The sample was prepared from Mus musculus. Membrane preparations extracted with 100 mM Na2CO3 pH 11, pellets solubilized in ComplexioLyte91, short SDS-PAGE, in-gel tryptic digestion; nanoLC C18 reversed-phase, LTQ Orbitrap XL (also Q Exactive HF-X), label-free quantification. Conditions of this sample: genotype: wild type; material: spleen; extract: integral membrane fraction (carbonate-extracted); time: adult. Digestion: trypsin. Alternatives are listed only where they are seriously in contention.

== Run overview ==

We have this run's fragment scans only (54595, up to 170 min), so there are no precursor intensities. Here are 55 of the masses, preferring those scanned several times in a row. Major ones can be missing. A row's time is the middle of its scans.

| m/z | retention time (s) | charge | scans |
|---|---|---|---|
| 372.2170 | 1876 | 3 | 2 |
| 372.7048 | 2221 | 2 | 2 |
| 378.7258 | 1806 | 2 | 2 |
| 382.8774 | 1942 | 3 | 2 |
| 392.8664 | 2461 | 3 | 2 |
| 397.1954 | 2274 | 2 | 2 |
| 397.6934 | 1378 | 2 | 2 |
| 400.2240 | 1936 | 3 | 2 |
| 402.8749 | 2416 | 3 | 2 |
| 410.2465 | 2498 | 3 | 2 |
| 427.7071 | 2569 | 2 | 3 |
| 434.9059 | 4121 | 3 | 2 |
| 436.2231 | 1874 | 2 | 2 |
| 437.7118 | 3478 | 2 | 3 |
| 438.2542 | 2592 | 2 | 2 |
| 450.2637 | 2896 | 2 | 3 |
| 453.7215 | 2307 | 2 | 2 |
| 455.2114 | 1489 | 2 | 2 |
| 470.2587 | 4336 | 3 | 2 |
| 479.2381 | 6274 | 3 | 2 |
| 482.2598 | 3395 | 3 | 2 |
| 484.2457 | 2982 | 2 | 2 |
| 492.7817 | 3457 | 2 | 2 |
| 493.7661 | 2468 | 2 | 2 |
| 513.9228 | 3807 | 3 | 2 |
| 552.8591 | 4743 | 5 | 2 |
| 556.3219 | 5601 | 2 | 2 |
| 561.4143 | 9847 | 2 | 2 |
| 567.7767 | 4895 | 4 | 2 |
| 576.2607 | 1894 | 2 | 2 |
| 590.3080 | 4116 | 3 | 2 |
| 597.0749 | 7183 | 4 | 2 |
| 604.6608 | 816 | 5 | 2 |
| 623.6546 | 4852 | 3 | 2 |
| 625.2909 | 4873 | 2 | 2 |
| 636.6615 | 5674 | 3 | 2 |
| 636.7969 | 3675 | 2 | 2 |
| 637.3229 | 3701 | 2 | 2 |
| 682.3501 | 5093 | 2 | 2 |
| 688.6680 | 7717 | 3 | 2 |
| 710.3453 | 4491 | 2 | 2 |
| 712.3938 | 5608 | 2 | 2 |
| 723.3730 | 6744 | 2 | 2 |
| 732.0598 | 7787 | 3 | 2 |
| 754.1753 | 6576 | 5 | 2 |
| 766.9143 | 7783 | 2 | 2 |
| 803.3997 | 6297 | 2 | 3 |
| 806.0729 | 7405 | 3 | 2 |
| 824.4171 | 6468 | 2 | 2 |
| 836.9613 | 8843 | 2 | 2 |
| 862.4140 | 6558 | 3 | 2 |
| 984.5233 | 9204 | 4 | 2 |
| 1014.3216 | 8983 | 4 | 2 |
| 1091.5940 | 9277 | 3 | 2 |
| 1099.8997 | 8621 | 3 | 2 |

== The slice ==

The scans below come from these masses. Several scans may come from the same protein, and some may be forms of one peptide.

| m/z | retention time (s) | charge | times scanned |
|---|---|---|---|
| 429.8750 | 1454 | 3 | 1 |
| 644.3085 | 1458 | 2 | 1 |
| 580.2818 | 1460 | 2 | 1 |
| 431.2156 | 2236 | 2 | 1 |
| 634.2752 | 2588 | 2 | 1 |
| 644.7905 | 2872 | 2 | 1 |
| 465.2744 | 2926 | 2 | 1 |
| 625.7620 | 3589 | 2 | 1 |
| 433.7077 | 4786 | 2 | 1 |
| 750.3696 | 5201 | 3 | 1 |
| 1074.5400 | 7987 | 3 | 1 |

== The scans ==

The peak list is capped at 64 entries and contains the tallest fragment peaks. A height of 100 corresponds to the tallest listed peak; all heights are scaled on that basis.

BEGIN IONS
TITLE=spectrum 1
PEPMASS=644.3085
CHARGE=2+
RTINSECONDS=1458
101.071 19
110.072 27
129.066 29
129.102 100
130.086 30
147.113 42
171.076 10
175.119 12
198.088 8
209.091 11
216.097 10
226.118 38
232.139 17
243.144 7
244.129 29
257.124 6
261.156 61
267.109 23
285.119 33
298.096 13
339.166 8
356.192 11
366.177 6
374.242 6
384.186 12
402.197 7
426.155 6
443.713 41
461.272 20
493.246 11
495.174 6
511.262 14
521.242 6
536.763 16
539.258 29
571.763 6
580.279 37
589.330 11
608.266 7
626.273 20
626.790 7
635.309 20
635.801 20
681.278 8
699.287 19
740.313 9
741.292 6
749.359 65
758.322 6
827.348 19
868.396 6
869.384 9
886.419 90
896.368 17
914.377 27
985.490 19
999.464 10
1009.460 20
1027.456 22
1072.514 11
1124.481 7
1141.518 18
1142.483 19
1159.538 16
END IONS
Fragment assignments: 147.113 -> y(1)+, 261.156 -> y(2)+, 374.242 -> y(3)+, 461.272 -> y(4)+, 589.330 -> y(5)+, 749.359 -> y(6)+, 886.419 -> y(7)+, 443.713 -> y(7)++, 985.490 -> y(8)+, 493.246 -> y(8)++, 1072.514 -> y(9)+, 536.763 -> y(9)++, 580.279 -> y(10)++, 129.066 -> b(2)+, 216.097 -> b(3)+, 402.197 -> b(5)+, 539.258 -> b(6)+, 699.287 -> b(7)+, 827.348 -> b(8)+, 914.377 -> b(9)+, 1027.456 -> b(10)+, 129.102 -> y(1)-H2O+, 130.086 -> y(1)-NH3+, 243.144 -> y(2)-H2O+, 244.129 -> y(2)-NH3+, 366.177 -> y(6)-H2O++, 869.384 -> y(7)-NH3+, 571.763 -> y(10)-NH3++, 198.088 -> b(3)-H2O+, 285.119 -> b(4)-H2O+, 384.186 -> b(5)-H2O+, 521.242 -> b(6)-H2O+, 681.278 -> b(7)-H2O+, 896.368 -> b(9)-H2O+, 1009.460 -> b(10)-H2O+, 1124.481 -> b(11)-NH3+, 101.071 -> a(2)+, 511.262 -> a(6)+, 999.464 -> a(10)+, 635.309 -> precursor-H2O++, 635.801 -> precursor-NH3++, 298.096 -> int. HC[+57.0215], 426.155 -> int. HC[+57.0215]Q, 110.072 -> imm. H
Likeliest peptide: GASSVHC[+57.0215]QSLNK
Confidence in the match: high, 99%
From: Complement component receptor 1-like protein (Cr1l, Q64735)

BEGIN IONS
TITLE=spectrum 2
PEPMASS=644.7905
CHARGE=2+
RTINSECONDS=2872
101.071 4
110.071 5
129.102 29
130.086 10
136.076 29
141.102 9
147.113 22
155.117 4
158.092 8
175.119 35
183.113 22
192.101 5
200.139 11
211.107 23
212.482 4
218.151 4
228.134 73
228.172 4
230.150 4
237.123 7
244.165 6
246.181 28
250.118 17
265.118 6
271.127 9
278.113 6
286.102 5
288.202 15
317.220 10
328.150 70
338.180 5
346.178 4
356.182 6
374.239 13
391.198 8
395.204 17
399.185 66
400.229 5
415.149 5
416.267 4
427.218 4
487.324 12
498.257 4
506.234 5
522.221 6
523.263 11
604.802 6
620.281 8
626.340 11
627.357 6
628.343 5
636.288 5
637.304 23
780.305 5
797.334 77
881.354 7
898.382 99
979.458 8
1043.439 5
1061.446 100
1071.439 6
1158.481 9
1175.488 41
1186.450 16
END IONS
Fragment assignments: 175.119 -> y(1)+, 338.180 -> y(2)+, 395.204 -> y(3)+, 523.263 -> y(4)+, 637.304 -> y(5)+, 797.334 -> y(6)+, 898.382 -> y(7)+, 1061.446 -> y(8)+, 1175.488 -> y(9)+, 228.134 -> b(2)+, 391.198 -> b(3)+, 158.092 -> y(1)-NH3+, 506.234 -> y(4)-NH3+, 620.281 -> y(5)-NH3+, 780.305 -> y(6)-NH3+, 881.354 -> y(7)-NH3+, 1043.439 -> y(8)-H2O+, 522.221 -> y(8)-H2O++, 211.107 -> b(2)-NH3+, 200.139 -> a(2)+, 237.123 -> int. YT-CO, 250.118 -> int. NY-CO, 265.118 -> int. YT, 278.113 -> int. NY, 101.071 -> imm. Q, 136.076 -> imm. Y
Likeliest peptide: INYTC[+57.0215]NQGYR
Confidence in the match: high, 99%
From: Complement component receptor 1-like protein (Cr1l, Q64735)

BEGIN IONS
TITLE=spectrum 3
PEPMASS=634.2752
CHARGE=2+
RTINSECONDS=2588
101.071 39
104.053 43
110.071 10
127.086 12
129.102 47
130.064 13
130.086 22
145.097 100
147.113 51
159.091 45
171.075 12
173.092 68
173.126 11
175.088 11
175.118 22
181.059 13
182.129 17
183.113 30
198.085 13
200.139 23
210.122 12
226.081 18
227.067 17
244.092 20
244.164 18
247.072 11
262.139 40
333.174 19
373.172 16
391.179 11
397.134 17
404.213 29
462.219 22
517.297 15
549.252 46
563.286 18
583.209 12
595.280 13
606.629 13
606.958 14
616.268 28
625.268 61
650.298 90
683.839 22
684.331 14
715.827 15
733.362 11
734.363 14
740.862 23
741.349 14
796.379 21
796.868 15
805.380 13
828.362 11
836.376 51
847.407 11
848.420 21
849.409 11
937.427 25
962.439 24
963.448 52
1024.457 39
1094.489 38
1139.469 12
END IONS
Fragment assignments: 147.113 -> y(1)+, 262.139 -> y(2)+, 391.179 -> y(3)+, 462.219 -> y(4)+, 549.252 -> y(5)+, 650.298 -> y(6)+, 836.376 -> y(7)+, 937.427 -> y(8)+, 1024.457 -> y(9)+, 244.092 -> b(2)+, 129.102 -> y(1)-H2O+, 130.086 -> y(1)-NH3+, 373.172 -> y(3)-H2O+, 226.081 -> b(2)-H2O+, 227.067 -> b(2)-NH3+, 101.071 -> a(1)+, 625.268 -> precursor-H2O++, 159.091 -> imm. W
Likeliest peptide: QDSTWTSAEDK
Confidence in the match: high, 99%
From: Complement component receptor 1-like protein (Cr1l, Q64735)

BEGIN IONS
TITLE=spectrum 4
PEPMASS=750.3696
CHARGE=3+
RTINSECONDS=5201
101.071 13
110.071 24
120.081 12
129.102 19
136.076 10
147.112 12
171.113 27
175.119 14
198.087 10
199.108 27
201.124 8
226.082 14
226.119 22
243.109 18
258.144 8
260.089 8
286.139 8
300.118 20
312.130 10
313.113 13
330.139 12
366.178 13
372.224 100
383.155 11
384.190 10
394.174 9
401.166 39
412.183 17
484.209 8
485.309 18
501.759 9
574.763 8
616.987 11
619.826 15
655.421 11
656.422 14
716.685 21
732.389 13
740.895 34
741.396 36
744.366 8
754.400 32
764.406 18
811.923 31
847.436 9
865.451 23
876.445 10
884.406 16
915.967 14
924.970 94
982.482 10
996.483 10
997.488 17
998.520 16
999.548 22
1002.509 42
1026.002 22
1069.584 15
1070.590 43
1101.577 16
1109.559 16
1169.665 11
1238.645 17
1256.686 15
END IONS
Fragment assignments: 175.119 -> y(1)+, 764.406 -> y(7)+, 865.451 -> y(8)+, 1002.509 -> y(9)+, 501.759 -> y(9)++, 1101.577 -> y(10)+, 1238.645 -> y(11)+, 619.826 -> y(11)++, 199.108 -> b(2)+, 286.139 -> b(3)+, 401.166 -> b(4)+, 847.436 -> y(8)-H2O+, 915.967 -> y(17)-NH3++, 383.155 -> b(4)-H2O+, 171.113 -> a(2)+, 258.144 -> a(3)+, 744.366 -> precursor-NH3+++, 300.118 -> int. PSD, 101.071 -> imm. Q, 110.071 -> imm. H, 120.081 -> imm. F
Likeliest peptide: TPSDPENGLVHVHTGIQFGSR with an M+1 precursor
Confidence in the match: fairly high, 85%
From: Complement component receptor 1-like protein (Cr1l, Q64735)

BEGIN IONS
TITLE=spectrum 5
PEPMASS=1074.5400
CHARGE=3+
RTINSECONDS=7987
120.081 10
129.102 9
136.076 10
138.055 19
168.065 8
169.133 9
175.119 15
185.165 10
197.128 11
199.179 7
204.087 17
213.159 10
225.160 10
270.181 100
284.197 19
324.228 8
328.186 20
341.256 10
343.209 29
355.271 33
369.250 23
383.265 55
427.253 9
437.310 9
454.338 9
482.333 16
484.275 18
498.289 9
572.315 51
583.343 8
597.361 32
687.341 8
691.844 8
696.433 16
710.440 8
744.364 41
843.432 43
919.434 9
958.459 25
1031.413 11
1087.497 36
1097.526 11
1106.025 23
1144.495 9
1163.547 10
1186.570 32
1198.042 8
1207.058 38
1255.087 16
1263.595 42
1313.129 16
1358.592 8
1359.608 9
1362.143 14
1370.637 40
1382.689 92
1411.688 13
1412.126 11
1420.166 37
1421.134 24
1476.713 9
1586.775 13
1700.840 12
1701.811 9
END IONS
Fragment assignments: 175.119 -> y(1)+, 343.209 -> y(3)+, 572.315 -> y(5)+, 687.341 -> y(6)+, 744.364 -> y(7)+, 843.432 -> y(8)+, 958.459 -> y(9)+, 1087.497 -> y(10)+, 1186.570 -> y(11)+, 1382.689 -> y(13)+, 691.844 -> y(13)++, 1586.775 -> y(15)+, 1106.025 -> y(21)++, 1163.547 -> y(22)++, 1207.058 -> y(23)++, 1263.595 -> y(24)++, 1313.129 -> y(25)++, 1370.637 -> y(26)++, 1420.166 -> y(27)++, 1476.713 -> y(28)++, 270.181 -> b(3)+, 383.265 -> b(4)+, 482.333 -> b(5)+, 597.361 -> b(6)+, 696.433 -> b(7)+, 1198.042 -> y(23)-H2O++, 1255.087 -> y(24)-NH3++, 129.102 -> a(2)+, 355.271 -> a(4)+, 454.338 -> a(5)+, 169.133 -> int. PV-CO, 185.165 -> int. IV-CO, 197.128 -> int. PV, 213.159 -> int. IV, 284.197 -> int. GII, 328.186 -> int. IVD, 427.253 -> int. IVDV, 120.081 -> imm. F
Likeliest peptide: VGIIVDVLSDTASNHNGFPVVEDVGDTQPAR
Confidence in the match: high, 99%
From: H(+)/Cl(-) exchange transporter 7 (Clcn7, O70496)

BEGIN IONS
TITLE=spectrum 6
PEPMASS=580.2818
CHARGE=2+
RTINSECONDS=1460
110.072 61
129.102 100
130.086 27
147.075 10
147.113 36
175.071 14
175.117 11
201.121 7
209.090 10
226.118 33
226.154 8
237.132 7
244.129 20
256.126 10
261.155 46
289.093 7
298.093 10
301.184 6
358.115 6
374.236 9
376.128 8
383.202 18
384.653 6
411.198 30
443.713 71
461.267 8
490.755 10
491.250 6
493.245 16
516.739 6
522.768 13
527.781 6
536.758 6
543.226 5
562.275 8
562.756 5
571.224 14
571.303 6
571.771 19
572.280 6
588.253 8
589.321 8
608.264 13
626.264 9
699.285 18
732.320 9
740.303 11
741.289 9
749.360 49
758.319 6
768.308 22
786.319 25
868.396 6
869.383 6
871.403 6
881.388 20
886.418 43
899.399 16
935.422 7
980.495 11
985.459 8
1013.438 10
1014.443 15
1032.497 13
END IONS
Compared with scan 1, the neutral mass is about 128.05 Da lighter. Shared peaks include scan 1's y(3)+, y(4)+, y(5)+, y(6)+, y(7)+, y(7)++, y(8)++ and y(9)++. Moved by the same mass: that scan's b(6)+ to 411.198 (b(4)+ here), b(7)+ to 571.224 (b(5)+ here), b(8)+ to 699.285 (b(6)+ here), b(9)+ to 786.319 (b(7)+ here), b(10)+ to 899.399 (b(8)+ here).
Fragment assignments: 147.113 -> y(1)+, 261.155 -> y(2)+, 374.236 -> y(3)+, 461.267 -> y(4)+, 589.321 -> y(5)+, 749.360 -> y(6)+, 886.418 -> y(7)+, 443.713 -> y(7)++, 493.245 -> y(8)++, 536.758 -> y(9)++, 175.071 -> b(2)+, 411.198 -> b(4)+, 571.224 -> b(5)+, 699.285 -> b(6)+, 786.319 -> b(7)+, 899.399 -> b(8)+, 1013.438 -> b(9)+, 129.102 -> y(1)-H2O+, 130.086 -> y(1)-NH3+, 244.129 -> y(2)-NH3+, 732.320 -> y(6)-NH3+, 868.396 -> y(7)-H2O+, 869.383 -> y(7)-NH3+, 256.126 -> b(3)-H2O+, 768.308 -> b(7)-H2O+, 384.653 -> b(7)-H2O++, 881.388 -> b(8)-H2O+, 147.075 -> a(2)+, 383.202 -> a(4)+, 758.319 -> a(7)+, 871.403 -> a(8)+, 571.771 -> precursor-NH3++, 201.121 -> int. SL, 237.132 -> int. VH, 289.093 -> int. C[+57.0215]Q, 298.093 -> int. HC[+57.0215], 358.115 -> int. C[+57.0215]QS-H2O, 376.128 -> int. C[+57.0215]QS, 110.072 -> imm. H
Likeliest peptide: SSVHC[+57.0215]QSLNK
Confidence in the match: high, 99%
From: Complement component receptor 1-like protein (Cr1l, Q64735)

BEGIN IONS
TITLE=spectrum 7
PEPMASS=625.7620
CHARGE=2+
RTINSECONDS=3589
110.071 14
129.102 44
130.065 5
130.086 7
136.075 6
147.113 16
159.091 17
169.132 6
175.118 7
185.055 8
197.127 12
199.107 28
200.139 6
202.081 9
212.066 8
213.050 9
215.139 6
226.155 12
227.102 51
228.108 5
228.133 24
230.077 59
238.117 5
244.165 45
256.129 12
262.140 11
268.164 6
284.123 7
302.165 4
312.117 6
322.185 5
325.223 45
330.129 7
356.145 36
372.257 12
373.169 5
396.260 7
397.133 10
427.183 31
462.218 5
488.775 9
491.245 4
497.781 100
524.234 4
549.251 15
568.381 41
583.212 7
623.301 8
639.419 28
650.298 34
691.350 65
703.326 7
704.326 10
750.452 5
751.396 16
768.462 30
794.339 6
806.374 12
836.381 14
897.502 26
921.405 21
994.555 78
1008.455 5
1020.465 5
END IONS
Relative to scan 3, this peptide measures about 17.03 Da lighter. The peaks in common include scan 3's y(1)+, y(2)+, y(4)+, y(5)+, y(6)+ and y(7)+.
Fragment assignments: 147.113 -> y(1)+, 262.140 -> y(2)+, 462.218 -> y(4)+, 549.251 -> y(5)+, 650.298 -> y(6)+, 836.381 -> y(7)+, 129.102 -> y(1)-H2O+, 130.086 -> y(1)-NH3+, 373.169 -> y(3)-H2O+, 397.133 -> b(4)-H2O+, 583.212 -> b(5)-H2O+, 159.091 -> imm. W
Likeliest peptide: [-17.0265]-QDSTWTSAEDK
Confidence in the match: fairly high, 90%
From: Complement component receptor 1-like protein (Cr1l, Q64735)

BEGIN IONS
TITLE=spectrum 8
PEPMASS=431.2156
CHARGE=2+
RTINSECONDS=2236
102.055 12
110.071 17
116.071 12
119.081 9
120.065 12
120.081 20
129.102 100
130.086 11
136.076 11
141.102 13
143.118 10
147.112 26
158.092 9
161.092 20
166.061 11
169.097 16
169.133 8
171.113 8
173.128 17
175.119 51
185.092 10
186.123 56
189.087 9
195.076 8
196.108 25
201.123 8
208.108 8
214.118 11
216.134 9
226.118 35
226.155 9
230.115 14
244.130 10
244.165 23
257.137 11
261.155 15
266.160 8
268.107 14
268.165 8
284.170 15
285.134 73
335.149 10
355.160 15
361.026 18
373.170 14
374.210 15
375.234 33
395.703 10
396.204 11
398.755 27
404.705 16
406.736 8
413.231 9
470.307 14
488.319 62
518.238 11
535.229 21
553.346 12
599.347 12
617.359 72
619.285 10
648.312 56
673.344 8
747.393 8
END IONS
Fragment assignments: 175.119 -> y(1)+, 335.149 -> y(2)+, 535.229 -> y(4)+, 648.312 -> y(5)+, 214.118 -> b(2)+, 158.092 -> y(1)-NH3+, 196.108 -> b(2)-H2O+, 186.123 -> a(2)+, 102.055 -> imm. E
Likeliest peptide: NVLAEC[+57.0215]R
Confidence in the match: high, 99%
From: Vacuolar fusion protein MON1 homolog B (Mon1b, Q8BMQ8)

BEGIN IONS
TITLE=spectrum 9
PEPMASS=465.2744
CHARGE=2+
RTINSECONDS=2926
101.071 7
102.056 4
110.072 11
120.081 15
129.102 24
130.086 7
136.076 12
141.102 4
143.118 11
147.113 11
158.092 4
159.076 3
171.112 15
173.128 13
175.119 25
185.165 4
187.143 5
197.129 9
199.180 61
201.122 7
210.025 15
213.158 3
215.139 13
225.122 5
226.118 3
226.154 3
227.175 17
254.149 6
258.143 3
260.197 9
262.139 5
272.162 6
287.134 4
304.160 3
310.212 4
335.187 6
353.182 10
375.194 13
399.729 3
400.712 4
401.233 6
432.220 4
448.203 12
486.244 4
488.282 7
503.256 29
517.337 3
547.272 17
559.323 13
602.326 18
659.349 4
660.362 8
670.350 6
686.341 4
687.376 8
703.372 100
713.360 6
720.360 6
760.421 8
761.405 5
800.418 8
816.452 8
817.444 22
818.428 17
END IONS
Fragment assignments: 175.119 -> y(1)+, 304.160 -> y(2)+, 432.220 -> y(3)+, 503.256 -> y(4)+, 602.326 -> y(5)+, 703.372 -> y(6)+, 816.452 -> y(7)+, 227.175 -> b(2)+, 158.092 -> y(1)-NH3+, 287.134 -> y(2)-NH3+, 686.341 -> y(6)-NH3+, 399.729 -> y(7)-H2O++, 310.212 -> b(3)-H2O+, 199.180 -> a(2)+, 143.118 -> int. VA-CO, 171.112 -> int. VA, 173.128 -> int. TV-CO, 187.143 -> int. IT-CO, 197.129 -> int. IT-H2O, 201.122 -> int. TV, 215.139 -> int. IT, 254.149 -> int. TVA-H2O, 272.162 -> int. TVA, 101.071 -> imm. Q, 102.056 -> imm. E
Likeliest peptide: LITVAQER
Confidence in the match: high, 98%
From: Vacuolar fusion protein MON1 homolog B (Mon1b, Q8BMQ8)

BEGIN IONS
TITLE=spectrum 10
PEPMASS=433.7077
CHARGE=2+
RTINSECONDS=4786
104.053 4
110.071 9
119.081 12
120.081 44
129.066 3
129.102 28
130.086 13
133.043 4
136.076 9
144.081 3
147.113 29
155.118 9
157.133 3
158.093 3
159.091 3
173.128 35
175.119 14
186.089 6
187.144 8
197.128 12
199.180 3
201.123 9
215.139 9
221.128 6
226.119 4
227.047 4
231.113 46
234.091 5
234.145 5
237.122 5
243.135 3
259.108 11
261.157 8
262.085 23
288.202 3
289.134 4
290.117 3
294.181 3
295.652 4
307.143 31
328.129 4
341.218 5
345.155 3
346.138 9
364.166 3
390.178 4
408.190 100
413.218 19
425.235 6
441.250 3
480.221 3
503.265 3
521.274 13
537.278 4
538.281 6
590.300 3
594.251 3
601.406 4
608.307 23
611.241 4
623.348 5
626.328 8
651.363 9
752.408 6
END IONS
Fragment assignments: 147.113 -> y(1)+, 307.143 -> y(2)+, 408.190 -> y(3)+, 521.274 -> y(4)+, 608.307 -> y(5)+, 259.108 -> b(2)+, 346.138 -> b(3)+, 129.102 -> y(1)-H2O+, 130.086 -> y(1)-NH3+, 289.134 -> y(2)-H2O+, 290.117 -> y(2)-NH3+, 390.178 -> y(3)-H2O+, 503.265 -> y(4)-H2O+, 590.300 -> y(5)-H2O+, 295.652 -> y(5)-H2O++, 328.129 -> b(3)-H2O+, 231.113 -> a(2)+, 173.128 -> int. SI-CO, 187.144 -> int. IT-CO, 197.128 -> int. IT-H2O, 201.123 -> int. SI, 215.139 -> int. IT, 234.091 -> int. TC[+57.0215]-CO, 262.085 -> int. TC[+57.0215], 120.081 -> imm. F, 133.043 -> imm. C(cam)
Likeliest peptide: [-17.0265]-QFSITC[+57.0215]K
Confidence in the match: high, 99%
From: Complement component receptor 1-like protein (Cr1l, Q64735)

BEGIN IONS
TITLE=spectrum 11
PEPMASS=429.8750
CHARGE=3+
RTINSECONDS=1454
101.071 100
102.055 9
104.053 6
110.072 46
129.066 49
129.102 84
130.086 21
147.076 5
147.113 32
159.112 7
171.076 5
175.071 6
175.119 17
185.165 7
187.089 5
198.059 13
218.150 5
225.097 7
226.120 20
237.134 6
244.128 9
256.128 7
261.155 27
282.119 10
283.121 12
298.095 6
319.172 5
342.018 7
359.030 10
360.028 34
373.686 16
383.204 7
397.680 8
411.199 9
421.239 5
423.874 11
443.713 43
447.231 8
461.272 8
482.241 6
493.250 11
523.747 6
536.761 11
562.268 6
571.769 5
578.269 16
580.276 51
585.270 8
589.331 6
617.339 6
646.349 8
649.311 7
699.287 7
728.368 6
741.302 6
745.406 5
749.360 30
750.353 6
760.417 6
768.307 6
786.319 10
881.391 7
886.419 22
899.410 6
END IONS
Same neutral mass as scan 1, at another charge and at about the same time. Shared peaks include scan 1's y(4)+, y(5)+, y(6)+, y(7)+, y(7)++, y(8)++, y(9)++ and y(10)++.
Fragment assignments: 147.113 -> y(1)+, 261.155 -> y(2)+, 461.272 -> y(4)+, 589.331 -> y(5)+, 749.360 -> y(6)+, 886.419 -> y(7)+, 443.713 -> y(7)++, 493.250 -> y(8)++, 536.761 -> y(9)++, 580.276 -> y(10)++, 129.066 -> b(2)+, 699.287 -> b(7)+, 129.102 -> y(1)-H2O+, 130.086 -> y(1)-NH3+, 244.128 -> y(2)-NH3+, 571.769 -> y(10)-NH3++, 101.071 -> a(2)+, 423.874 -> precursor-H2O+++, 147.076 -> int. SS-CO, 175.071 -> int. SS, 237.134 -> int. VH, 298.095 -> int. HC[+57.0215], 411.199 -> int. SSVH, 110.072 -> imm. H
Likeliest peptide: GASSVHC[+57.0215]QSLNK
Confidence in the match: high, 99%
From: Complement component receptor 1-like protein (Cr1l, Q64735)

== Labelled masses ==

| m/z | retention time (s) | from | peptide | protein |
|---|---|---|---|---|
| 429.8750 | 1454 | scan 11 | GASSVHC[+57.0215]QSLNK | Cr1l |
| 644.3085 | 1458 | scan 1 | GASSVHC[+57.0215]QSLNK | Cr1l |
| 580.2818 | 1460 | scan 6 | SSVHC[+57.0215]QSLNK | Cr1l |
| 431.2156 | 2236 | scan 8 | NVLAEC[+57.0215]R | Mon1b |
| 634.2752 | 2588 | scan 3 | QDSTWTSAEDK | Cr1l |
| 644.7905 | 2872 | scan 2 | INYTC[+57.0215]NQGYR | Cr1l |
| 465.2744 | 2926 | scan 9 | LITVAQER | Mon1b |
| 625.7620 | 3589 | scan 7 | [-17.0265]-QDSTWTSAEDK | Cr1l |
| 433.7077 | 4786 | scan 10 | [-17.0265]-QFSITC[+57.0215]K | Cr1l |
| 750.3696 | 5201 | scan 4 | TPSDPENGLVHVHTGIQFGSR with an M+1 precursor | Cr1l |
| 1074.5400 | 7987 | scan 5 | VGIIVDVLSDTASNHNGFPVVEDVGDTQPAR | Clcn7 |

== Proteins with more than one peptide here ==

- Scans 1, 2, 3, 4, 6, 7, 10 and 11: 6 peptides of Complement component receptor 1-like protein (Cr1l, Q64735). These scans cover residues 123-140, 148-178 and 317-328 of its 483 residues.
- Scans 8 and 9: 2 peptides of Vacuolar fusion protein MON1 homolog B (Mon1b, Q8BMQ8). These scans cover residues 290-304 of its 553 residues.